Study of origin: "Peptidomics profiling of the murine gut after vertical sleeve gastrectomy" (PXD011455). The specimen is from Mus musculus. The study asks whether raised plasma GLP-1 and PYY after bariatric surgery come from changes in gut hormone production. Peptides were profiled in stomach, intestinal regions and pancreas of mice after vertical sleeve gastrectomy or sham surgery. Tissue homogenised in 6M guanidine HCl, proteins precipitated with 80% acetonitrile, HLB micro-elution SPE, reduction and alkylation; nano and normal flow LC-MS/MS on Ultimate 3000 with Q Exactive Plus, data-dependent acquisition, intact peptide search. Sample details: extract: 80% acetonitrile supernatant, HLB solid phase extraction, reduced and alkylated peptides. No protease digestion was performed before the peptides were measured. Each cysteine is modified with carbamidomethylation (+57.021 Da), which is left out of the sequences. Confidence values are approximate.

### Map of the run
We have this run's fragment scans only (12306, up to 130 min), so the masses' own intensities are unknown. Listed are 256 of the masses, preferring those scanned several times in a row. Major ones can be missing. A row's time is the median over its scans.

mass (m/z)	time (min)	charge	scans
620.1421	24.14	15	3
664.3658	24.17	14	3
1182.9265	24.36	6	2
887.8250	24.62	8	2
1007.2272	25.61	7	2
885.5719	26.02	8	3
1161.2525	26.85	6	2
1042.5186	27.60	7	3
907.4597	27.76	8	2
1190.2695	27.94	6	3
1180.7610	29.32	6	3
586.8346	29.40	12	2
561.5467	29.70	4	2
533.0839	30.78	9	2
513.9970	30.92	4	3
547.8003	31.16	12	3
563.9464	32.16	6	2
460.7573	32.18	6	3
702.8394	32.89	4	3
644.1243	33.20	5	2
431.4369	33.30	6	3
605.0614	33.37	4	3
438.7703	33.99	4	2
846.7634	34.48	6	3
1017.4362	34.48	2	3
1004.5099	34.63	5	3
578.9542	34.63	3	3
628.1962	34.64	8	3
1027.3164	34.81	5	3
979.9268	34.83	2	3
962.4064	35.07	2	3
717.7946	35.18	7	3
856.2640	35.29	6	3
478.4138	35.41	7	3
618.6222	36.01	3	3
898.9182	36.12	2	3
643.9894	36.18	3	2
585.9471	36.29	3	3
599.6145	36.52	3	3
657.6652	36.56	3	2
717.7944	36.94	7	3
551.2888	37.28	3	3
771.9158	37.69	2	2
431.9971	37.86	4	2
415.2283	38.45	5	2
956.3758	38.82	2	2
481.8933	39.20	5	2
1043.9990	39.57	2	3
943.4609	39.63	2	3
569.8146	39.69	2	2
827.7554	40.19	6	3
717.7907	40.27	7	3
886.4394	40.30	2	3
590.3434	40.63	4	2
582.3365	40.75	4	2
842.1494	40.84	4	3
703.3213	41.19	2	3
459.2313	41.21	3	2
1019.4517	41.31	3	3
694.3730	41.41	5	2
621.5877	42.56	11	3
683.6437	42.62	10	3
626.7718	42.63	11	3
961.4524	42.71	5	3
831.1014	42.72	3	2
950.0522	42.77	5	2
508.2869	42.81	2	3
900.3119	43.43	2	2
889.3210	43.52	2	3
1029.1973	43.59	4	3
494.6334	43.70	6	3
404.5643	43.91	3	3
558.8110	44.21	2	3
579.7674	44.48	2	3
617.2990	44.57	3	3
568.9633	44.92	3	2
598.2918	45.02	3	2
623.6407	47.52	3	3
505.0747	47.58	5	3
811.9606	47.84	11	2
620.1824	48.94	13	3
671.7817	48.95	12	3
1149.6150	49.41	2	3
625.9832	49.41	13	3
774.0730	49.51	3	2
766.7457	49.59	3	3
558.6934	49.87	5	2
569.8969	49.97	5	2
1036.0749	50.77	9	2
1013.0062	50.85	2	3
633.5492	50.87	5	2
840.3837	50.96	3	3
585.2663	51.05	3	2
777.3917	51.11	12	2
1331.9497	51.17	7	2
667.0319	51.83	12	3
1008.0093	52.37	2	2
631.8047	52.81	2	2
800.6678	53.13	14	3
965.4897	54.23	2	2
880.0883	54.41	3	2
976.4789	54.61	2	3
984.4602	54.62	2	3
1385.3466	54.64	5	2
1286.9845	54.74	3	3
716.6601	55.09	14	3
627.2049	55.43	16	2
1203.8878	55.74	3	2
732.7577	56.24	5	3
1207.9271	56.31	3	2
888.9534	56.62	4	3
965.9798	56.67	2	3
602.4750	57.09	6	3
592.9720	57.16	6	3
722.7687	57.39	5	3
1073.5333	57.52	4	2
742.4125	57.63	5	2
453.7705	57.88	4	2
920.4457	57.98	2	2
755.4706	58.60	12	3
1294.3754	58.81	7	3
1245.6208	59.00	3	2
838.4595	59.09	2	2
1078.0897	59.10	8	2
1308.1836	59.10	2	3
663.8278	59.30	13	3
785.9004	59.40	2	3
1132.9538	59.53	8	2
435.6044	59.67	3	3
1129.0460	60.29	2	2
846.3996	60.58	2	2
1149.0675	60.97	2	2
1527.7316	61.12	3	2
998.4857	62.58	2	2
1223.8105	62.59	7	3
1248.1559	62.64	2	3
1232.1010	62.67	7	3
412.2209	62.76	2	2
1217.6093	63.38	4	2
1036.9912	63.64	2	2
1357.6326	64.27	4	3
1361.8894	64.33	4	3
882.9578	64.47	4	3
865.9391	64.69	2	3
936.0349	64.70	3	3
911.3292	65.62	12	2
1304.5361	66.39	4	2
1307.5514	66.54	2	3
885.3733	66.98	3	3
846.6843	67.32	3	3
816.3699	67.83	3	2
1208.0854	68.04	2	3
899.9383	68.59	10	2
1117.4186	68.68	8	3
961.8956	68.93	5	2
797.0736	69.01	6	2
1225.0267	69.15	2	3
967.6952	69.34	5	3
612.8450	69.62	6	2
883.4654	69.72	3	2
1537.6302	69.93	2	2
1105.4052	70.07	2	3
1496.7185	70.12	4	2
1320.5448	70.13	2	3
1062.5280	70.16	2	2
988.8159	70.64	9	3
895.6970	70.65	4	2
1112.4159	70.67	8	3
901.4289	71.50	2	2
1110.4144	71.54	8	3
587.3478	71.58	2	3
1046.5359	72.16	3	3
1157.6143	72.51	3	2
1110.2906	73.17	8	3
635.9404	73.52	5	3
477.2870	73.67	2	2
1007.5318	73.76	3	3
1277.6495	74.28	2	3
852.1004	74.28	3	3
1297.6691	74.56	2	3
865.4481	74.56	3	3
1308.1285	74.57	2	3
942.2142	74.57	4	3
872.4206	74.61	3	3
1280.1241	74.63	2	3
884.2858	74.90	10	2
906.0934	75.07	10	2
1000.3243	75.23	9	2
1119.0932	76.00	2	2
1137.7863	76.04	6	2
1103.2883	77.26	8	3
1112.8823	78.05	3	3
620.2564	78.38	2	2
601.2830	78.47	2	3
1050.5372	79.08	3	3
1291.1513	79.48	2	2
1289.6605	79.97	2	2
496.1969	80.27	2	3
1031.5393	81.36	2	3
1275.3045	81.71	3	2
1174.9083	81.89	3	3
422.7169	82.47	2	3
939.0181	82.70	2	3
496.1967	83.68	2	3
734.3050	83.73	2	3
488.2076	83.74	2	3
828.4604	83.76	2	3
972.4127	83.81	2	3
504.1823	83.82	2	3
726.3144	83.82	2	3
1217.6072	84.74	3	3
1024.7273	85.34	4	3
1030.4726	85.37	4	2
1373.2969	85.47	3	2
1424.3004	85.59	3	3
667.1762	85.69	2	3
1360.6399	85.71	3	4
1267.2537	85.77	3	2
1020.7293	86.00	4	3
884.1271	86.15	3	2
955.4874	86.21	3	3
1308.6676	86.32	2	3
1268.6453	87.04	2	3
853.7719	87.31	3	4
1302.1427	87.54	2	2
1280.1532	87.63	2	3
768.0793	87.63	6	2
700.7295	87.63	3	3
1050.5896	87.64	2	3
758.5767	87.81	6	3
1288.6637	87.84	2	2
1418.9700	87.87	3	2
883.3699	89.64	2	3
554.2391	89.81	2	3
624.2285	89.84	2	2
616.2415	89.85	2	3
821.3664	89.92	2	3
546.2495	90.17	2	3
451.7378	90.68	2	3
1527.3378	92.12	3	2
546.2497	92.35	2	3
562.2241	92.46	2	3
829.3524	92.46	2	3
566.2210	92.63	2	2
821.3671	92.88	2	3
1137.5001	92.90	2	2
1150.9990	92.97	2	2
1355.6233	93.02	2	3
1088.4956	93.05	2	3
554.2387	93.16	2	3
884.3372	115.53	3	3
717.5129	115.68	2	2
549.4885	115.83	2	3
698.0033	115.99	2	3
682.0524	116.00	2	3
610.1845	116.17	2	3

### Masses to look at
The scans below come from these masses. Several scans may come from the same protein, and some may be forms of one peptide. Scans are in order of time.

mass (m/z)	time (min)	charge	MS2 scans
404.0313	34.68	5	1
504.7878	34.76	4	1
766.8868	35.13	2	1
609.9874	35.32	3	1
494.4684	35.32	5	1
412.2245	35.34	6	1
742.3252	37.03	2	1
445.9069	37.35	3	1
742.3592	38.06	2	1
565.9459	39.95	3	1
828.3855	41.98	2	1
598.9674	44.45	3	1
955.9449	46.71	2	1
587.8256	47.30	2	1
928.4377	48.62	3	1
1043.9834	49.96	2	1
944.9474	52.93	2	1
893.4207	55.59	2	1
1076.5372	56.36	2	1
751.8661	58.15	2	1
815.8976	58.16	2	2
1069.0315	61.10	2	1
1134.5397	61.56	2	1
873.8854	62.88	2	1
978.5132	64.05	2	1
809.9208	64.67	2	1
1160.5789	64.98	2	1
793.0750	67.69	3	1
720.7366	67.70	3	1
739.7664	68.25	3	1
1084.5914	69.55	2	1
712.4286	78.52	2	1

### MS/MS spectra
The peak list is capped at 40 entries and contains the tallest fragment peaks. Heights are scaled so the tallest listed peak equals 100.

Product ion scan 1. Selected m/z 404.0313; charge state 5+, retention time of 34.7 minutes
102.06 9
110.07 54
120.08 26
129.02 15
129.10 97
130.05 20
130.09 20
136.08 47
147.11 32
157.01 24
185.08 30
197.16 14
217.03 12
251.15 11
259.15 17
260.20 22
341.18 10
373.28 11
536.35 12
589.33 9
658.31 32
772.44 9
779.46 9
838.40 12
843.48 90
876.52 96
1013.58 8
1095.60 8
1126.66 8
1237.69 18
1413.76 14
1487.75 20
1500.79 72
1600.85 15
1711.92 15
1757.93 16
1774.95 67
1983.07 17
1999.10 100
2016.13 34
Identified fragments: 147.11 [y1 +K], 260.20 [y2 +L], 373.28 [y3 +I], 536.35 [y4 +Y], 779.46 [y6 +DK], 876.52 [y7 +P], 1013.58 [y8 +H], 1126.66 [y9 +L], 1774.95 [y15], 129.10 [y1-H2O], 130.09 [y1-NH3], 1757.93 [y15-NH3], 2016.13 [prec], 341.18 [int PDK], 102.06 [Imm-E], 110.07 [Imm-H], 136.08 [Imm-Y]
Best match: KLGGKNYELHPDKYILK [firm, 99%]

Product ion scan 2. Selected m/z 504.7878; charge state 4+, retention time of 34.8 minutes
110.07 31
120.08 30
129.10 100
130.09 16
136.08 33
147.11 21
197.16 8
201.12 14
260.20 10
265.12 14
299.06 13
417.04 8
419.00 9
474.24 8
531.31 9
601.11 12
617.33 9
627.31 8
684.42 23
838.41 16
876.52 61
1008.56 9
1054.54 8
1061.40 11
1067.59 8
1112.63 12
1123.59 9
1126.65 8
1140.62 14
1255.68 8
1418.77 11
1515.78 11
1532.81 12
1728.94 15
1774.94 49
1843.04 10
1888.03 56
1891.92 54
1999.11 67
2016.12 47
Same neutral mass as scan 1, at another charge and at about the same time. Recurring here: scan 1's y1, y2, y7, y9 and y15.
Identified fragments: 147.11 [y1 +K], 260.20 [y2 +L], 876.52 [y7], 1126.65 [y9 +LH], 1418.77 [y11 +YE], 1532.81 [y12 +N], 1774.94 [y15 +GGK], 1888.03 [y16 +L], 1140.62 [b10], 129.10 [y1-H2O], 130.09 [y1-NH3], 1515.78 [y12-NH3], 1123.59 [b10-NH3], 1112.63 [a10], 1008.56 [prec²⁺], 2016.12 [prec], 617.33 [int PDKYI], 110.07 [Imm-H], 136.08 [Imm-Y]
Best match: KLGGKNYELHPDKYILK [firm, 99%]

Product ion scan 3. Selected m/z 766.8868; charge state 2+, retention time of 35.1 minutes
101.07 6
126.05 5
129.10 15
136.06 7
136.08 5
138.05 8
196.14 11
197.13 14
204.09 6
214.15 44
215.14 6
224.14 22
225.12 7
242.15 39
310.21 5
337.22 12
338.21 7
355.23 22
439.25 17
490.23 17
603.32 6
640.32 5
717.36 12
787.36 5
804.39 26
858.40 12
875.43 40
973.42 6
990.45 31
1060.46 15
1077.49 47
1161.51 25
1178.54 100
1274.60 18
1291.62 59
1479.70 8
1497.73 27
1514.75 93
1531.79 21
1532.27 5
Identified fragments: 490.23 [y4], 603.32 [y5 +I], 717.36 [y6 +N], 804.39 [y7 +S], 875.43 [y8 +A], 990.45 [y9 +D], 1077.49 [y10 +S], 1178.54 [y11 +T], 1291.62 [y12 +I], 242.15 [b2 +QL], 355.23 [b3 +I], 858.40 [y8-NH3], 1060.46 [y10-NH3], 1161.51 [y11-NH3], 1274.60 [y12-NH3], 224.14 [b2-H2O], 225.12 [b2-NH3], 337.22 [b3-H2O], 338.21 [b3-NH3], 439.25 [b4-NH3], 640.32 [b6-H2O], 101.07 [a1], 214.15 [a2], 197.13 [int IT-H2O], 215.14 [int IT]
Best match: QLITSDASNIRNSN [firm, 99%]

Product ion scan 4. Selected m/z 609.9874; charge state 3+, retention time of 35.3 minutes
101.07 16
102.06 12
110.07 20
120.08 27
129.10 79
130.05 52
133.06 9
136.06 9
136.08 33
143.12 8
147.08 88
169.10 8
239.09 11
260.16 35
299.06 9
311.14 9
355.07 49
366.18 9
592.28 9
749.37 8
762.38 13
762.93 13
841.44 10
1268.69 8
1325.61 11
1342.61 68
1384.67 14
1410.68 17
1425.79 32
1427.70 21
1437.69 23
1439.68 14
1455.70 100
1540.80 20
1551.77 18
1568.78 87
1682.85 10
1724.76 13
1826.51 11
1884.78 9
Identified fragments: 147.08 [y1 +Q], 260.16 [y2 +L], 169.10 [b2 +AP], 1342.61 [b13], 1455.70 [b14 +L], 1568.78 [b15 +L], 841.44 [b16²⁺ +L], 130.05 [y1-NH3], 1437.69 [b14-H2O], 1551.77 [b15-NH3], 1427.70 [a14], 1540.80 [a15], 101.07 [Imm-Q], 102.06 [Imm-E]
Best match: APKGGSKQQSEEDLLLQ [good, 90%]

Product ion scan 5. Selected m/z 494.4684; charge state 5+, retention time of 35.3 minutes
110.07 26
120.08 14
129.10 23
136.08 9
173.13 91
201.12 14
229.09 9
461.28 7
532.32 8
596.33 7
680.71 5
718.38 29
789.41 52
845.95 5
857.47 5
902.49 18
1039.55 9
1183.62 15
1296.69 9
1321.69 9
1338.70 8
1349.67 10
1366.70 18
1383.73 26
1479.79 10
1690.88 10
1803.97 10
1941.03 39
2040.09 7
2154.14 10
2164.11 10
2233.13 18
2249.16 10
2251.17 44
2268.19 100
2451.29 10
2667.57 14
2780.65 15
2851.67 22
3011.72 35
Identified fragments: 461.28 [y4], 532.32 [y5 +A], 718.38 [y7 +GE], 789.41 [y8 +A], 902.49 [y9 +I], 1039.55 [y10 +H], 1183.62 [y12 +GS], 1296.69 [y13 +L], 1383.73 [y14 +S], 1690.88 [y17 +IGH], 845.95 [y17²⁺], 1803.97 [y18 +L], 1941.03 [y19 +H], 2040.09 [y20 +V], 680.71 [y20³⁺], 2154.14 [y21 +N], 2268.19 [y22 +N], 201.12 [b2 +SL], 1366.70 [y14-NH3], 2251.17 [y22-NH3], 173.13 [a2], 229.09 [int NN], 110.07 [Imm-H]
Best match: SLNNVHLIGHSLGSHIAGEAGKRT [firm, 99%]

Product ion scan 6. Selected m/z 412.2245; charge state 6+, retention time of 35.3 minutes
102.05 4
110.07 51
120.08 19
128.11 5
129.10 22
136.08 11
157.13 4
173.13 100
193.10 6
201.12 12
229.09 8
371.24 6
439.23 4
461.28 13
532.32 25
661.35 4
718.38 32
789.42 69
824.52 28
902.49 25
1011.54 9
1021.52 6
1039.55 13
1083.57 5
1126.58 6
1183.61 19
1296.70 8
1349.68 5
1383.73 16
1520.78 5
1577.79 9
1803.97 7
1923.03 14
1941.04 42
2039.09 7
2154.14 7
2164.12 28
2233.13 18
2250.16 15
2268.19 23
The same neutral mass as scan 5, at another charge and at about the same time. Shared peaks include that scan's y10, y12, y13, y14, y18, y19, y21 and y22.
Identified fragments: 461.28 [y4], 532.32 [y5 +A], 718.38 [y7 +GE], 789.42 [y8 +A], 902.49 [y9 +I], 1039.55 [y10 +H], 1126.58 [y11 +S], 1183.61 [y12 +G], 1296.70 [y13 +L], 1383.73 [y14 +S], 1520.78 [y15 +H], 1577.79 [y16 +G], 1803.97 [y18 +LI], 1941.04 [y19 +H], 2154.14 [y21 +NV], 2268.19 [y22 +N], 201.12 [b2 +SL], 102.05 [y1-H2O], 1923.03 [y19-H2O], 1011.54 [y20-H2O²⁺], 2250.16 [y22-H2O], 173.13 [a2], 229.09 [int NN], 110.07 [Imm-H]
Best match: SLNNVHLIGHSLGSHIAGEAGKRT [firm, 99%]

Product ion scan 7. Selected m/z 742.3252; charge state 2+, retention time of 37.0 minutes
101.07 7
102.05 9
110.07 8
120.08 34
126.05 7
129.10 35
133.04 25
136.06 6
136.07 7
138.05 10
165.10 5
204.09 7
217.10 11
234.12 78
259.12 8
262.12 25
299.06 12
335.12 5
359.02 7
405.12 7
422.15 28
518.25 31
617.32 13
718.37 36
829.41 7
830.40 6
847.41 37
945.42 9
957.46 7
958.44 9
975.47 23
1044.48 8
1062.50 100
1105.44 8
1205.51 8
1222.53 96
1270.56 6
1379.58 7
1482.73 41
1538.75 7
Identified fragments: 518.25 [y4], 617.32 [y5 +V], 718.37 [y6 +T], 847.41 [y7 +E], 975.47 [y8 +Q], 1062.50 [y9 +S], 1222.53 [y10 +C], 262.12 [b2 +NF], 422.15 [b3 +C], 829.41 [y7-H2O], 830.40 [y7-NH3], 957.46 [y8-H2O], 958.44 [y8-NH3], 1044.48 [y9-H2O], 1205.51 [y10-NH3], 405.12 [b3-NH3], 234.12 [a2], 101.07 [Imm-Q], 102.05 [Imm-E], 120.08 [Imm-F], 133.04 [Imm-C(cam)]
Best match: NFCSQETVREDV [firm, 99%]

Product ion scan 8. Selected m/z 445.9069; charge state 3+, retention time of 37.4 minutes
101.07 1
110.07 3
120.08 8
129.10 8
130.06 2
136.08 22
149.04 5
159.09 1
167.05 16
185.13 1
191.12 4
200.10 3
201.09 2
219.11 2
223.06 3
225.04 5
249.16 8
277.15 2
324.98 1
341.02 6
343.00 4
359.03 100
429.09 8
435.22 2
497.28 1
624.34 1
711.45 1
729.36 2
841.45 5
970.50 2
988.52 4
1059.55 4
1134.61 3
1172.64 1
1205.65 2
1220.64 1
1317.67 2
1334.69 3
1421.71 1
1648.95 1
Identified fragments: 841.45 [y8], 988.52 [y9 +F], 1059.55 [y10 +A], 1172.64 [y11 +L], 277.15 [b2 +YL], 200.10 [y2-H2O], 201.09 [y2-NH3], 970.50 [y9-H2O], 249.16 [a2], 110.07 [Imm-H], 120.08 [Imm-F], 136.08 [Imm-Y]
Best match: YLAFSAKSHIQA [good, 90%]

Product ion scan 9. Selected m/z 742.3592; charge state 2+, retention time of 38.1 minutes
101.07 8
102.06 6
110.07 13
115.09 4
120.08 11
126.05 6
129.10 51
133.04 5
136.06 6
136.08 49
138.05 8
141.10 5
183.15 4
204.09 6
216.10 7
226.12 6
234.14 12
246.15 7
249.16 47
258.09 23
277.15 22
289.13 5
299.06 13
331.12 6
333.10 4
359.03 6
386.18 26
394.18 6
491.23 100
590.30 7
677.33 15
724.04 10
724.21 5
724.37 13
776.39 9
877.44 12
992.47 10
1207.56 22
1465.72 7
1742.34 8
Identified fragments: 234.14 [y2 +KS], 394.18 [y3 +C], 491.23 [y4 +P], 590.30 [y5 +V], 677.33 [y6 +S], 776.39 [y7 +V], 877.44 [y8 +T], 992.47 [y9 +D], 1207.56 [y11 +SQ], 277.15 [b2 +YL], 249.16 [a2], 216.10 [int SQ], 258.09 [int PC], 289.13 [int CK], 331.12 [int SQD], 386.18 [int PCK], 101.07 [Imm-Q], 133.04 [Imm-C(cam)], 136.08 [Imm-Y]
Best match: YLSQDTVSVPCKS [firm, 99%]

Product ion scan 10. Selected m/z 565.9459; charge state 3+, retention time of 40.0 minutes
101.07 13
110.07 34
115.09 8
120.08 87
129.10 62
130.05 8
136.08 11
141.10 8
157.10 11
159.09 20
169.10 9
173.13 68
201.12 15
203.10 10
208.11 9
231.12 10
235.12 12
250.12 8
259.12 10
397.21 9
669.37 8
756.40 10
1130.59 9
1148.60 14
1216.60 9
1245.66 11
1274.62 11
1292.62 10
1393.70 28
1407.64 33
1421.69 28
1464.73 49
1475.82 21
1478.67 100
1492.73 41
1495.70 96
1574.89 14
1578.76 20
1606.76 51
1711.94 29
Identified fragments: 1495.70 [y13], 201.12 [b2 +TV], 1274.62 [b11], 1421.69 [b12 +F], 1492.73 [b13 +A], 1606.76 [b14 +N], 1216.60 [y11-NH3], 1478.67 [y13-NH3], 173.13 [a2], 1393.70 [a12], 1464.73 [a13], 129.10 [int VG-CO], 157.10 [int VG], 120.08 [Imm-F]
Best match: TVFDRDNNRVGFANA [good, 85%]

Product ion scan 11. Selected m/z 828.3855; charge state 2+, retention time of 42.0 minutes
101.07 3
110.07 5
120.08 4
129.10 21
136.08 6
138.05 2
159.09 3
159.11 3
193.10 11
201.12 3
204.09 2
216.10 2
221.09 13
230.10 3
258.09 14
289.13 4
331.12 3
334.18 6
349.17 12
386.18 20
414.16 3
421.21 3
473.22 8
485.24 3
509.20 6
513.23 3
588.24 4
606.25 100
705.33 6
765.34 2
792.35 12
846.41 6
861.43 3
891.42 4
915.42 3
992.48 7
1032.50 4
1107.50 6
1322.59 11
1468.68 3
Identified fragments: 349.17 [y3 +KSD], 509.20 [y4 +C], 606.25 [y5 +P], 705.33 [y6 +V], 792.35 [y7 +S], 891.42 [y8 +V], 992.48 [y9 +T], 1107.50 [y10 +D], 1322.59 [y12 +SQ], 221.09 [b2 +GY], 334.18 [b3 +L], 421.21 [b4 +S], 765.34 [b7 +QDT], 588.24 [y5-H2O], 846.41 [b8-H2O], 1032.50 [b10-H2O], 193.10 [a2], 201.12 [int LS], 216.10 [int SQ], 230.10 [int PC-CO], 258.09 [int PC], 289.13 [int CK], 331.12 [int SQD], 386.18 [int PCK], 473.22 [int PCKS], 101.07 [Imm-Q], 136.08 [Imm-Y]
Best match: GYLSQDTVSVPCKSD [firm, 99%]

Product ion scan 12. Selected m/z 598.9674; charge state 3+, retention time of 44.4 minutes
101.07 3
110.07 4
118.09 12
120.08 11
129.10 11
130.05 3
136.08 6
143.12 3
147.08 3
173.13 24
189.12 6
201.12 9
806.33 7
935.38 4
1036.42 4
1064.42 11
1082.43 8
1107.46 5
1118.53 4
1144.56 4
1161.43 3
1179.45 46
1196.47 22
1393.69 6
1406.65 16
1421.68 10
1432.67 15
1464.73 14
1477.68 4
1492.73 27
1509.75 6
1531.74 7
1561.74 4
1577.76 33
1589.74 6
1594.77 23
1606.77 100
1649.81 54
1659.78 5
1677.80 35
Against scan 10, this peptide measures about 99.06 Da heavier. Shared peaks include scan 10's b2, b12, b13 and b14. Moved by the same mass: scan 10's y13 to 1594.77 (y14 here).
Identified fragments: 118.09 [y1 +V], 189.12 [y2 +A], 1594.77 [y14], 201.12 [b2 +TV], 1118.53 [b9], 1421.68 [b12 +VGF], 1492.73 [b13 +A], 1606.77 [b14 +N], 1677.80 [b15 +A], 1577.76 [y14-NH3], 1589.74 [b14-NH3], 1659.78 [b15-H2O], 173.13 [a2], 1393.69 [a12], 1464.73 [a13], 1649.81 [a15], 120.08 [Imm-F]
Best match: TVFDRDNNRVGFANAV [good, 90%]

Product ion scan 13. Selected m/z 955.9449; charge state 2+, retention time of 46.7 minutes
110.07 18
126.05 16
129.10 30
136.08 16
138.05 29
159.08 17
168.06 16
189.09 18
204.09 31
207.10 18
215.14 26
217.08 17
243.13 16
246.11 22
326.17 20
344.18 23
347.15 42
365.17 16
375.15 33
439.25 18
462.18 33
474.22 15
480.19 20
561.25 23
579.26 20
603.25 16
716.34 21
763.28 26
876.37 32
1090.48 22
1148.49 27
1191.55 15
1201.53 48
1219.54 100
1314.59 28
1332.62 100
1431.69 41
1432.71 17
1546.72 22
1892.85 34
Identified fragments: 207.10 [y2 +TS], 365.17 [y4 +TG], 480.19 [y5 +D], 579.26 [y6 +V], 243.13 [b2 +EL], 344.18 [b3 +T], 1148.49 [b10], 1219.54 [b11 +A], 1332.62 [b12 +I], 1431.69 [b13 +V], 1546.72 [b14 +D], 189.09 [y2-H2O], 246.11 [y3-H2O], 347.15 [y4-H2O], 462.18 [y5-H2O], 561.25 [y6-H2O], 326.17 [b3-H2O], 439.25 [b4-H2O], 1201.53 [b11-H2O], 215.14 [a2], 1191.55 [a11], 159.08 [int TG], 217.08 [int DT], 375.15 [int DTGT]
Best match: ELTLCKGGCEAIVDTGTS [good, 90%]

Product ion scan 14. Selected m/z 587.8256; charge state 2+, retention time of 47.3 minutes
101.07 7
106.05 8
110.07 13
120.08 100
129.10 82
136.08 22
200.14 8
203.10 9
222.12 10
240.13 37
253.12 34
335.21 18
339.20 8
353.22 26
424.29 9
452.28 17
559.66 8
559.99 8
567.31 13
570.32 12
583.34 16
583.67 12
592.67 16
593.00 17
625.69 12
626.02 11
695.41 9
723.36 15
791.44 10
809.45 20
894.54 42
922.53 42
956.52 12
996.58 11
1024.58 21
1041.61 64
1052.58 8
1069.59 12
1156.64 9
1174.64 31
Identified fragments: 106.05 [y1 +S], 253.12 [y2 +F], 723.36 [y6], 240.13 [b2 +[Gln->pyro-Glu]-QK], 353.22 [b3 +L], 452.28 [b4 +V], 567.31 [b5 +D], 695.41 [b6 +K], 809.45 [b7 +N], 922.53 [b8 +I], 1069.59 [b9 +F], 222.12 [b2-H2O], 335.21 [b3-H2O], 339.20 [b6-H2O²⁺], 791.44 [b7-H2O], 1052.58 [b9-NH3], 424.29 [a4], 894.54 [a8], 1041.61 [a9], 1174.64 [prec], 101.07 [Imm-Q], 120.08 [Imm-F]
Best match: [Gln->pyro-Glu]-QKLVDKNIFS [firm, 99%]

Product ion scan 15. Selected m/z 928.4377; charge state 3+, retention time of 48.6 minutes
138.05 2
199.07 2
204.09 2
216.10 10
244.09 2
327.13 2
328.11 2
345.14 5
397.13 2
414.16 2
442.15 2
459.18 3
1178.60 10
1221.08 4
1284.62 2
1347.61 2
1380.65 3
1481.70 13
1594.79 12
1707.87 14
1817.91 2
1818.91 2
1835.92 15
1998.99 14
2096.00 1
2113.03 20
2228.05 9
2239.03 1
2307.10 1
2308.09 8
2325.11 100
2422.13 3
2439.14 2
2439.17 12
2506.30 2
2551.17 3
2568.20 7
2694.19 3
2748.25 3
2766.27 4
Identified fragments: 1178.60 [y10], 1380.65 [y12 +SD], 1481.70 [y13 +T], 1594.79 [y14 +I], 1707.87 [y15 +L], 1835.92 [y16 +Q], 1998.99 [y17 +Y], 2113.03 [y18 +N], 2228.05 [y19 +D], 2325.11 [y20 +P], 2439.17 [y21 +N], 2568.20 [y22 +E], 216.10 [b2 +TN], 345.14 [b3 +E], 459.18 [b4 +N], 1817.91 [y16-H2O], 1818.91 [y16-NH3], 2096.00 [y18-NH3], 2307.10 [y20-H2O], 2308.09 [y20-NH3], 2422.13 [y21-NH3], 2551.17 [y22-NH3], 199.07 [b2-NH3], 327.13 [b3-H2O], 328.11 [b3-NH3], 442.15 [b4-NH3], 244.09 [int NE]
Best match: TNENPDNYQLITSDASNIRNSNFR [firm, 99%]

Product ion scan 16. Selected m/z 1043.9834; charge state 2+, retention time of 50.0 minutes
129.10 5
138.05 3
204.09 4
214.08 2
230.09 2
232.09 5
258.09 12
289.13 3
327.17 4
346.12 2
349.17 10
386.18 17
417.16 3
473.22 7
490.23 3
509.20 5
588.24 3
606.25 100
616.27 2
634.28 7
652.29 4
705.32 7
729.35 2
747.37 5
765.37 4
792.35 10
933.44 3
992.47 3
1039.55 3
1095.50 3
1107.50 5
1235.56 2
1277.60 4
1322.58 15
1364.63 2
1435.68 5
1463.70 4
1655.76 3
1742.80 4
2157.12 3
Compared with scan 11, the neutral mass is about 431.20 Da heavier. The peaks in common include that scan's y3, y4, y5, y6, y7, y9, y10 and y12. Shifted by that mass: that scan's b2 to 652.29 (b7 here), b3 to 765.37 (b8 here).
Identified fragments: 349.17 [y3 +KSD], 509.20 [y4 +C], 606.25 [y5 +P], 705.32 [y6 +V], 792.35 [y7 +S], 992.47 [y9 +TV], 1107.50 [y10 +D], 1235.56 [y11 +Q], 1322.58 [y12 +S], 1435.68 [y13 +L], 1655.76 [y15 +GY], 1742.80 [y16 +S], 232.09 [b3 +SGS], 652.29 [b7], 765.37 [b8 +L], 1095.50 [b11 +SQD], 588.24 [y5-H2O], 214.08 [b3-H2O], 327.17 [b4-H2O], 634.28 [b7-H2O], 747.37 [b8-H2O], 1277.60 [b13-H2O], 1364.63 [b14-H2O], 1463.70 [b15-H2O], 230.09 [int PC-CO], 258.09 [int PC], 289.13 [int CK], 386.18 [int PCK], 473.22 [int PCKS]
Best match: SGSLSGYLSQDTVSVPCKSD [firm, 99%]

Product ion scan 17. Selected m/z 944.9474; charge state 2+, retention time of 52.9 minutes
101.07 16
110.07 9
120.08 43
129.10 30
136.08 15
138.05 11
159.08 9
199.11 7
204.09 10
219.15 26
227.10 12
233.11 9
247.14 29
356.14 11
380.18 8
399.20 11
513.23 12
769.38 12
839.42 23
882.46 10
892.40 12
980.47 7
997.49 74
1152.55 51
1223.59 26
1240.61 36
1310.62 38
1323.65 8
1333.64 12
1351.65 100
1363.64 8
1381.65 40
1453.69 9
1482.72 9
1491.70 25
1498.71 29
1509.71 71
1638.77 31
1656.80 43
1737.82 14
Identified fragments: 233.11 [y2 +VD], 380.18 [y3 +F], 892.40 [y8], 159.08 [b2 +GT], 769.38 [b7], 997.49 [b9 +LD], 1310.62 [b12 +PTD], 1381.65 [b13 +A], 1509.71 [b14 +Q], 1656.80 [b15 +F], 980.47 [b9-NH3], 1363.64 [b13-H2O], 1491.70 [b14-H2O], 1638.77 [b15-H2O], 199.11 [int TP], 219.15 [int FV-CO], 227.10 [int PE], 247.14 [int FV], 356.14 [int PEE], 513.23 [int PTDAQ], 101.07 [Imm-Q], 120.08 [Imm-F]
Best match: GTPEEVRLDPTDAQFVD [firm, 99%]

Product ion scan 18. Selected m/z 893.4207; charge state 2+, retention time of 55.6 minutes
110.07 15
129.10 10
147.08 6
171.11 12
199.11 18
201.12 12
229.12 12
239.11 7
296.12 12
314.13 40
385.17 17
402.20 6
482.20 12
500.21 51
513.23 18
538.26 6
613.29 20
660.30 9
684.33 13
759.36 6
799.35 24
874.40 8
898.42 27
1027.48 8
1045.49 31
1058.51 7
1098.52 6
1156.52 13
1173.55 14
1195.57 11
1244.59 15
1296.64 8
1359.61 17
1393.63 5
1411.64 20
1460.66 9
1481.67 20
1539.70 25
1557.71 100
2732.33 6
Identified fragments: 147.08 [y2 +AG], 500.21 [y5 +HTD], 684.33 [y7 +AI], 799.35 [y8 +D], 898.42 [y9 +V], 1045.49 [y10 +F], 1244.59 [y12 +AQ], 1359.61 [y13 +D], 1460.66 [y14 +T], 1557.71 [y15 +P], 229.12 [b2 +LD], 613.29 [b6], 1173.55 [b11], 482.20 [y5-H2O], 1027.48 [y10-H2O], 1539.70 [y15-H2O], 1156.52 [b11-NH3], 201.12 [a2], 171.11 [int PT-CO], 199.11 [int PT], 239.11 [int HT], 296.12 [int DPT-H2O], 314.13 [int DPT], 385.17 [int PTDA], 513.23 [int PTDAQ], 660.30 [int PTDAQF], 110.07 [Imm-H]
Best match: LDPTDAQFVDAIHTDAG [firm, 99%]

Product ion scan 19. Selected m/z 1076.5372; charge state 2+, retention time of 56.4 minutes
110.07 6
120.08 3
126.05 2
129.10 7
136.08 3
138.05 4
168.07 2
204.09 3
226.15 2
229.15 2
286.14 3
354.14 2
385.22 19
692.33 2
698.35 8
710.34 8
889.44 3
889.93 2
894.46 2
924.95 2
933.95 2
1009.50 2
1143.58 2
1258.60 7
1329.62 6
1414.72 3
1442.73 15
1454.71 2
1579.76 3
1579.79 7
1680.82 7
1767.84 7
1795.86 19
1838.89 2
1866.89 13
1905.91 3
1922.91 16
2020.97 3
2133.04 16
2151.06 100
Identified fragments: 229.15 [y2 +PI], 710.34 [y7], 894.46 [y9 +AI], 1009.50 [y10 +D], 1454.71 [y14], 1767.84 [y17 +PTD], 385.22 [b3 +RLD], 698.35 [b6 +PTD], 1143.58 [b10], 1258.60 [b11 +D], 1329.62 [b12 +A], 1442.73 [b13 +I], 1579.79 [b14 +H], 1680.82 [b15 +T], 1795.86 [b16 +D], 1866.89 [b17 +A], 933.95 [b17²⁺], 2020.97 [b19 +GP], 692.33 [y7-H2O], 889.44 [b16-H2O²⁺], 889.93 [b16-NH3²⁺], 924.95 [b17-H2O²⁺], 1905.91 [b18-H2O], 1838.89 [a17], 286.14 [int VDA], 354.14 [int HTD], 110.07 [Imm-H], 120.08 [Imm-F]
Best match: RLDPTDAQFVDAIHTDAGPI [firm, 99%]

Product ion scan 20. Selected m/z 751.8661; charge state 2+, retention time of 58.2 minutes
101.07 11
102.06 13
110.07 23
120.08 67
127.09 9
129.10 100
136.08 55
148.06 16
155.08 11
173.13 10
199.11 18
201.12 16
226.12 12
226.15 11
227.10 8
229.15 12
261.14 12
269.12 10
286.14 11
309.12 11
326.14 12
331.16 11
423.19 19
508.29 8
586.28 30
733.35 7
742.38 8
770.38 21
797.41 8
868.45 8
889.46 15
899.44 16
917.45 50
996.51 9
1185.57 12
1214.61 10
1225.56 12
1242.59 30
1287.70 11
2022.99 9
Identified fragments: 148.06 [y1 +E], 261.14 [y2 +I], 586.28 [y6], 733.35 [y7 +F], 201.12 [b2 +TV], 508.29 [b5 +GHL], 770.38 [b7 +DF], 917.45 [b8 +F], 1185.57 [b11 +PNG], 1242.59 [b12 +G], 899.44 [b8-H2O], 1225.56 [b12-NH3], 173.13 [a2], 742.38 [a7], 889.46 [a8], 269.12 [int PNG], 326.14 [int PNGG], 102.06 [Imm-E], 110.07 [Imm-H], 120.08 [Imm-F]
Best match: TVGHLDFFPNGGIE [firm, 99%]
Another precursor seems to contribute: VRLDPTDAQFVDAIHTDAGPI (3+, m/z 751.05): 229.15 [y2], 797.41 [b7], 868.45 [b8], 996.51 [b9], 2022.99 [b19]

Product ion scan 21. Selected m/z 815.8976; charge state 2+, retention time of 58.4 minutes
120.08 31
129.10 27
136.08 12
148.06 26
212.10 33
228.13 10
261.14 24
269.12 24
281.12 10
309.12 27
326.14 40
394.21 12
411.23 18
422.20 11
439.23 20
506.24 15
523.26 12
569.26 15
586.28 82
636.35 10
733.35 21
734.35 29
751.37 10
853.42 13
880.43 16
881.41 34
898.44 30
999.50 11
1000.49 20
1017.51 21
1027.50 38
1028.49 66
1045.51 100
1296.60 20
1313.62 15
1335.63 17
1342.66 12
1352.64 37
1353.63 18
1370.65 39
Compared with scan 20, the neutral mass is about 128.06 Da heavier. The peaks in common include that scan's y1, y2, y6 and y7. Moved by the same mass: that scan's b5 to 636.35 (b6 here), b7 to 898.44 (b8 here), b8 to 1045.51 (b9 here), b11 to 1313.62 (b12 here), b12 to 1370.65 (b13 here).
Identified fragments: 148.06 [y1 +E], 261.14 [y2 +I], 586.28 [y6], 733.35 [y7 +F], 880.43 [y8 +F], 523.26 [b5], 636.35 [b6 +L], 751.37 [b7 +D], 898.44 [b8 +F], 1045.51 [b9 +F], 1313.62 [b12 +PNG], 1370.65 [b13 +G], 569.26 [y6-NH3], 212.10 [b2-H2O], 506.24 [b5-NH3], 734.35 [b7-NH3], 881.41 [b8-NH3], 1027.50 [b9-H2O], 1028.49 [b9-NH3], 1296.60 [b12-NH3], 1352.64 [b13-H2O], 1353.63 [b13-NH3], 1017.51 [a9], 1342.66 [a13], 228.13 [int GGI], 269.12 [int PNG], 326.14 [int PNGG], 439.23 [int PNGGI], 120.08 [Imm-F]
Best match: QTVGHLDFFPNGGIE [firm, 99%]

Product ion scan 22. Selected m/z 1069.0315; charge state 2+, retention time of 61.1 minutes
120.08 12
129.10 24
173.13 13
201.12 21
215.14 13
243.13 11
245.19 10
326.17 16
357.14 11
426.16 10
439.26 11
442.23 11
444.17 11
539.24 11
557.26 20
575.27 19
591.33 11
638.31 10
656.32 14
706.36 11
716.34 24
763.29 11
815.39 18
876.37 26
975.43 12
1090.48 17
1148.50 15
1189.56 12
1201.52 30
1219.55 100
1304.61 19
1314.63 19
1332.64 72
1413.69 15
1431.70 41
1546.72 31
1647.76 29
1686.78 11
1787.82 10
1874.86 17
Compared with scan 13, the neutral mass is about 226.17 Da heavier. Shared peaks include scan 13's b2, b10, b11, b12, b13 and b14. Moved by the same mass: that scan's y4 to 591.33 (y6 here), y5 to 706.36 (y7 here).
Identified fragments: 245.19 [y2 +LL], 591.33 [y6], 706.36 [y7 +D], 243.13 [b2 +EL], 1148.50 [b10], 1219.55 [b11 +A], 1332.64 [b12 +I], 1431.70 [b13 +V], 716.34 [b13²⁺], 1546.72 [b14 +D], 1647.76 [b15 +T], 326.17 [b3-H2O], 439.26 [b4-H2O], 1201.52 [b11-H2O], 1314.63 [b12-H2O], 1413.69 [b13-H2O], 815.39 [b15-H2O²⁺], 1686.78 [b16-H2O], 1787.82 [b17-H2O], 1874.86 [b18-H2O], 215.14 [a2], 173.13 [int SL-CO], 201.12 [int SL]
Best match: ELTLCKGGCEAIVDTGTSLL [good, 90%]

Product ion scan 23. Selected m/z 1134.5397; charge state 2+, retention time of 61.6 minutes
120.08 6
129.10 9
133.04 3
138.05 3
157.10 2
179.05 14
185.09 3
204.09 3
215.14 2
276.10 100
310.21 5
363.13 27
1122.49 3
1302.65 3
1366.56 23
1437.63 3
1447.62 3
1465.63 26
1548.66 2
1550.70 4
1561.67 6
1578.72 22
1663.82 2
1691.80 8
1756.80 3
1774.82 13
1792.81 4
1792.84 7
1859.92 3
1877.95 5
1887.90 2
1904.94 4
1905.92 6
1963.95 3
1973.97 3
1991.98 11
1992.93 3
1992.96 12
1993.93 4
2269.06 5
Identified fragments: 179.05 [y1 +C], 276.10 [y2 +P], 363.13 [y3 +S], 1302.65 [y11], 1122.49 [b9], 1366.56 [b11 +ED], 1465.63 [b12 +V], 1578.72 [b13 +L], 1691.80 [b14 +L], 1792.84 [b15 +T], 1905.92 [b16 +L], 1992.96 [b17 +S], 1447.62 [b12-H2O], 1561.67 [b13-NH3], 1774.82 [b15-H2O], 1887.90 [b16-H2O], 1437.63 [a12], 157.10 [int SP-CO], 185.09 [int SP], 215.14 [int LT], 120.08 [Imm-F], 133.04 [Imm-C(cam)]
Best match: NFCSQETVREDVLLTLSPC [firm, 99%]

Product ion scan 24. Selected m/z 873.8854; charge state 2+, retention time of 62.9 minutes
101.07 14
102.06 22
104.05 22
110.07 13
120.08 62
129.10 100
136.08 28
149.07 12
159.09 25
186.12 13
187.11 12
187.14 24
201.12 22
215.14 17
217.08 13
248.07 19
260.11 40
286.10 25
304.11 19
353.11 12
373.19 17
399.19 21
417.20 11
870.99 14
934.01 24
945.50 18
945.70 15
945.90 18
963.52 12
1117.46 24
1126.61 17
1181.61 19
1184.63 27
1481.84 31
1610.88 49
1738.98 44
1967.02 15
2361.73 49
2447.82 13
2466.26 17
Identified fragments: 353.11 [y3 +CSS], 1117.46 [y11], 217.08 [b2 +TD], 304.11 [b3 +S], 417.20 [b4 +I], 286.10 [b3-H2O], 399.19 [b4-H2O], 120.08 [Imm-F]
Best match: TDSIVNPTGFAGFSCSS [good, 90%]

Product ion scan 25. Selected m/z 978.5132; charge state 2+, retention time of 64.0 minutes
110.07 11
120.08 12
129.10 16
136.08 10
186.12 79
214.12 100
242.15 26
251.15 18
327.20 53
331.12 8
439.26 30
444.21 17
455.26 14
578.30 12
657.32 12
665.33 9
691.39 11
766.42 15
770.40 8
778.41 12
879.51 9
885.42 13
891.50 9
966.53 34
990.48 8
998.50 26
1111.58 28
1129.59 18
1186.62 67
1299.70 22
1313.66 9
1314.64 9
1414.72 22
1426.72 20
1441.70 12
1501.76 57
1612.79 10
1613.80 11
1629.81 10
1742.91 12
Identified fragments: 439.26 [y4], 766.42 [y7 +NNV], 879.51 [y8 +L], 966.53 [y9 +S], 1129.59 [y10 +Y], 1186.62 [y11 +G], 1299.70 [y12 +L], 1414.72 [y13 +D], 1501.76 [y14 +S], 1629.81 [y15 +Q], 1742.91 [y16 +L], 214.12 [b2 +NV], 327.20 [b3 +L], 455.26 [b4 +Q], 657.32 [b6 +SD], 770.40 [b7 +L], 990.48 [b9 +GY], 1111.58 [y10-H2O], 1612.79 [y15-NH3], 186.12 [a2], 242.15 [int LQ], 251.15 [int HL], 331.12 [int QSD], 444.21 [int LQSD], 110.07 [Imm-H], 136.08 [Imm-Y], 1613.80 [y15-NH3+i]
Best match: NVLQSDLGYSLNNVHLIG [firm, 99%]

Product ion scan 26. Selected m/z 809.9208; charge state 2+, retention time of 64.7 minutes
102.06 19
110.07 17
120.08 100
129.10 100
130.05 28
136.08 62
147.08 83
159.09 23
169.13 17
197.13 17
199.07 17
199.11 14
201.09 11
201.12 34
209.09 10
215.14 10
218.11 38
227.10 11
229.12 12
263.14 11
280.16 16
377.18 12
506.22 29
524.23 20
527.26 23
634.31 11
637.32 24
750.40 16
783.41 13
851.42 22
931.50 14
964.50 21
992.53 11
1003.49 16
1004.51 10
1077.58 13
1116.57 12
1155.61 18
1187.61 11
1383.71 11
Identified fragments: 147.08 [y1 +Q], 218.11 [y2 +A], 851.42 [y7], 964.50 [y8 +L], 1077.58 [y9 +L], 227.10 [b2 +EP], 130.05 [y1-NH3], 201.09 [y2-NH3], 209.09 [b2-H2O], 524.23 [b5-H2O], 637.32 [b6-H2O], 750.40 [b7-H2O], 992.53 [b9-H2O], 1383.71 [b12-H2O], 102.06 [a1], 199.11 [a2], 169.13 [int PV-CO], 197.13 [int PV], 201.12 [int LD-CO], 229.12 [int LD], 506.22 [int NYLD], 136.08 [Imm-Y]
Best match: EPVSELLKNYLDAQ [good, 90%]

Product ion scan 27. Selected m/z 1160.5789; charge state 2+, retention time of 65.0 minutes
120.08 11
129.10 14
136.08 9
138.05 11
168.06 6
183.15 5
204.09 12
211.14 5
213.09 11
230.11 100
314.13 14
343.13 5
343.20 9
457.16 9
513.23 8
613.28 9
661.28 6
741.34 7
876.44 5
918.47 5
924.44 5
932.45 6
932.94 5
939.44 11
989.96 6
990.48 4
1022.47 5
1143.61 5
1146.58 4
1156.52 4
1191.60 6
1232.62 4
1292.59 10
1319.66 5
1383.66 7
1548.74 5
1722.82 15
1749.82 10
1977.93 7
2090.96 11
Identified fragments: 230.11 [y2 +PN], 343.20 [y3 +I], 613.28 [b6], 741.34 [b7 +Q], 932.94 [b18²⁺], 1977.93 [b19 +I], 213.09 [y2-NH3], 1156.52 [b11-NH3], 1749.82 [b17-H2O], 183.15 [int PI-CO], 211.14 [int PI], 314.13 [int DPT], 513.23 [int PTDAQ], 120.08 [Imm-F]
Best match: LDPTDAQFVDAIHTDAGPIIPN [tentative, 60%]

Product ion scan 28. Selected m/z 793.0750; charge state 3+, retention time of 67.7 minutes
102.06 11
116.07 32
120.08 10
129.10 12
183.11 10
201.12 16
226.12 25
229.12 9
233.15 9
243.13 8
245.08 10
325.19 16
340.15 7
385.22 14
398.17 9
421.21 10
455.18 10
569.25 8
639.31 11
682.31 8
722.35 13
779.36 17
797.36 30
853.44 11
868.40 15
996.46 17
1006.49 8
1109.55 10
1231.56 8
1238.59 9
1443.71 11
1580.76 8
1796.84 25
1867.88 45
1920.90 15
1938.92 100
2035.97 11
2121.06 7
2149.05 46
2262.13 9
Identified fragments: 116.07 [y1 +P], 385.22 [b3 +RLD], 1231.56 [b11], 1443.71 [b13 +VI], 1580.76 [b14 +H], 1796.84 [b16 +TD], 1867.88 [b17 +A], 1938.92 [b18 +A], 2035.97 [b19 +P], 2149.05 [b20 +L], 2262.13 [b21 +I], 1920.90 [b18-H2O], 2121.06 [a20], 201.12 [int LD-CO], 229.12 [int LD], 120.08 [Imm-F]
Best match: RLDPSDADFVDVIHTDAAPLIP [good, 90%]

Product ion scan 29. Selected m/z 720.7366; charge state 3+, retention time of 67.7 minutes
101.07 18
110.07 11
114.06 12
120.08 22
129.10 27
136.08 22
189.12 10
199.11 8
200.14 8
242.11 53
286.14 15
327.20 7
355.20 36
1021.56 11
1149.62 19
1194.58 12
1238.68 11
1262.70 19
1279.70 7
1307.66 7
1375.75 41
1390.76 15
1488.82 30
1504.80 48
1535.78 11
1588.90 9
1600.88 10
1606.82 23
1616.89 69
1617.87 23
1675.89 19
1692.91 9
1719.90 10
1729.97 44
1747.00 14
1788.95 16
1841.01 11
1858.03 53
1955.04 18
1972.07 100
Identified fragments: 189.12 [y2 +LG], 1692.91 [y14], 114.06 [b1 +[Acetyl]-A], 242.11 [b2 +Q], 355.20 [b3 +I], 1238.68 [b10], 1375.75 [b11 +H], 1488.82 [b12 +L], 1616.89 [b13 +Q], 1729.97 [b14 +L], 1858.03 [b15 +Q], 1972.07 [b16 +N], 286.14 [y3-NH3], 1675.89 [y14-NH3], 1841.01 [b15-NH3], 1955.04 [b16-NH3], 327.20 [a3], 101.07 [Imm-Q], 110.07 [Imm-H], 120.08 [Imm-F]
Best match: [Acetyl]-AQILPIRFQEHLQLQNLG [firm, 99%]

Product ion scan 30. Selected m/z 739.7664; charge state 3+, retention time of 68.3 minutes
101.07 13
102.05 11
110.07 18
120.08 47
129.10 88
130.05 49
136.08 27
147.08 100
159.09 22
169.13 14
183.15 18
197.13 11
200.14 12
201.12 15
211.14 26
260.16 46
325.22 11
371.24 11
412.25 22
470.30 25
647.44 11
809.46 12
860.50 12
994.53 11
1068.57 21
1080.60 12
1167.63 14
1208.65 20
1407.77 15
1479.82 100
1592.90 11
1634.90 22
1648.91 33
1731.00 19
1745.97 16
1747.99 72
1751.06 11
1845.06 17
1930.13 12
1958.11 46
Identified fragments: 147.08 [y1 +Q], 260.16 [y2 +I], 470.30 [y4 +PL], 1080.60 [b10], 1208.65 [b11 +Q], 1407.77 [b13 +KA], 1648.91 [b16 +IGA], 1747.99 [b17 +V], 1845.06 [b18 +P], 1958.11 [b19 +L], 130.05 [y1-NH3], 129.10 [a2], 1930.13 [a19], 169.13 [int PV-CO], 183.15 [int PL-CO], 197.13 [int PV], 200.14 [int KA], 211.14 [int PL], 101.07 [Imm-Q], 102.05 [Imm-E]
Best match: VGPVEEVKELQKAIGAVPLIQ [good, 90%]

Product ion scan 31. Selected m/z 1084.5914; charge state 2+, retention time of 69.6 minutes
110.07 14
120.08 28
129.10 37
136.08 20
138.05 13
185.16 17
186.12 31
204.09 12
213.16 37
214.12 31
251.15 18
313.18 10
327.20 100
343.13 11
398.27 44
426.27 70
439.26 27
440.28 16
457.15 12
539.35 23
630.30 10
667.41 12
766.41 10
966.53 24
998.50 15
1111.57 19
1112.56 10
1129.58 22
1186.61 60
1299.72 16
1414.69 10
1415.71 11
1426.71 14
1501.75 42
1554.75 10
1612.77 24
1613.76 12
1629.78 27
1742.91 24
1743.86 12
Compared with scan 25, the neutral mass is about 212.16 Da heavier. Recurring here: scan 25's y4, y7, y9, y11, y14 and y16. Shifted by that mass: that scan's b2 to 426.27 (b4 here), b3 to 539.35 (b5 here), b4 to 667.41 (b6 here).
Identified fragments: 439.26 [y4], 766.41 [y7 +NNV], 966.53 [y9 +SL], 1186.61 [y11 +GY], 1501.75 [y14 +SDL], 1742.91 [y16 +LQ], 213.16 [b2 +LV], 327.20 [b3 +N], 426.27 [b4 +V], 539.35 [b5 +L], 667.41 [b6 +Q], 1111.57 [y10-H2O], 1112.56 [y10-NH3], 1612.77 [y15-NH3], 185.16 [a2], 398.27 [a4], 186.12 [int VN-CO], 214.12 [int VN], 251.15 [int HL], 313.18 [int VNV], 110.07 [Imm-H], 136.08 [Imm-Y]
Best match: LVNVLQSDLGYSLNNVHLIG [firm, 99%]

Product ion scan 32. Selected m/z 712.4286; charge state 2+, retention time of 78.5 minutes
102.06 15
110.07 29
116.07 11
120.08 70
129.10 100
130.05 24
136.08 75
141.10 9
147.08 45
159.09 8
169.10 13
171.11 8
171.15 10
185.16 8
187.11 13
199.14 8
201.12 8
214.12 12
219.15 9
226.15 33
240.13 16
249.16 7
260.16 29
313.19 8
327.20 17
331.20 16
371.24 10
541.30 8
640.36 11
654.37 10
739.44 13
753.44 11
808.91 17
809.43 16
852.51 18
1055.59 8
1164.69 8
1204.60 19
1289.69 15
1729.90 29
Identified fragments: 147.08 [y1 +Q], 260.16 [y2 +L], 199.14 [b2 +VV], 327.20 [b4 +GA], 739.44 [b8], 852.51 [b9 +L], 1164.69 [b12 +VNV], 130.05 [y1-NH3], 171.15 [a2], 313.19 [int VNV], 102.06 [Imm-E]
Best match: VVGAEVALLVNVLQ [good, 90%]

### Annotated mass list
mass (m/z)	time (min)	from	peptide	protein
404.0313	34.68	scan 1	KLGGKNYELHPDKYILK	Ctsd
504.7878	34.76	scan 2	KLGGKNYELHPDKYILK	Ctsd
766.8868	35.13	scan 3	QLITSDASNIRNSN	Pnlip
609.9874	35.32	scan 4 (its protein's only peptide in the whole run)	APKGGSKQQSEEDLLLQ	Ssr3 (rests on one peptide)
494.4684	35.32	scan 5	SLNNVHLIGHSLGSHIAGEAGKRT	Pnlip
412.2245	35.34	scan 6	SLNNVHLIGHSLGSHIAGEAGKRT	Pnlip
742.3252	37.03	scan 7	NFCSQETVREDV	Pnlip
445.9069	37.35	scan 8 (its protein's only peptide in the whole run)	YLAFSAKSHIQA	Ssr4 (rests on one peptide)
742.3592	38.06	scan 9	YLSQDTVSVPCKS	Ctsd
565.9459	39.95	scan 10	TVFDRDNNRVGFANA	Ctsd
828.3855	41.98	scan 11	GYLSQDTVSVPCKSD	Ctsd
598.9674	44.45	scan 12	TVFDRDNNRVGFANAV	Ctsd
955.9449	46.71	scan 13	ELTLCKGGCEAIVDTGTS	Ctsd
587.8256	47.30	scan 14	[Gln->pyro-Glu]-QKLVDKNIFS	Ctsd
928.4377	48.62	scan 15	TNENPDNYQLITSDASNIRNSNFR	Pnlip
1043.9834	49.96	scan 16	SGSLSGYLSQDTVSVPCKSD	Ctsd
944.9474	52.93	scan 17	GTPEEVRLDPTDAQFVD	Pnlip
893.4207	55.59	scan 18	LDPTDAQFVDAIHTDAG	Pnlip
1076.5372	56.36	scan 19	RLDPTDAQFVDAIHTDAGPI	Pnlip
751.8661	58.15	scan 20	TVGHLDFFPNGGIE	Pnlip
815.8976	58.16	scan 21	QTVGHLDFFPNGGIE	Pnlip
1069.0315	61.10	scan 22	ELTLCKGGCEAIVDTGTSLL	Ctsd
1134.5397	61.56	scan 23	NFCSQETVREDVLLTLSPC	Pnlip
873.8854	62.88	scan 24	TDSIVNPTGFAGFSCSS	Pnlip
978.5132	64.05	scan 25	NVLQSDLGYSLNNVHLIG	Pnlip
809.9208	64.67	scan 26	EPVSELLKNYLDAQ	Ctsd
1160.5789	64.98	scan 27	LDPTDAQFVDAIHTDAGPIIPN (uncertain)	Pnlip, if the peptide is right
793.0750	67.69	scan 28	RLDPSDADFVDVIHTDAAPLIP	Pnliprp1
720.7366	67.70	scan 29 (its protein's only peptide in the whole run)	[Acetyl]-AQILPIRFQEHLQLQNLG	Cltc (rests on one peptide)
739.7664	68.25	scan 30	VGPVEEVKELQKAIGAVPLIQ	Ctsd
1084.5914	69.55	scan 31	LVNVLQSDLGYSLNNVHLIG	Pnlip
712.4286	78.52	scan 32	VVGAEVALLVNVLQ	Pnlip

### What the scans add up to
- Scans 1, 2, 9, 10, 11, 12, 13, 14, 16, 22, 26 and 30: 11 peptides of Cathepsin D (Ctsd, P18242). These scans cover residues 65-78, 144-163, 219-228, 280-320, 339-355 and 393-408 of its 410 residues.
- Scans 3, 5, 6, 7, 15, 17, 18, 19, 20, 21, 23, 24, 25, 31 and 32: 14 peptides of Pancreatic triacylglycerol lipase (Pnlip, Q6P8U6). These scans cover residues 59-82, 140-182, 201-226, 236-250, 288-304 and 447-465 of its 465 residues. Scan 27 may belong here too.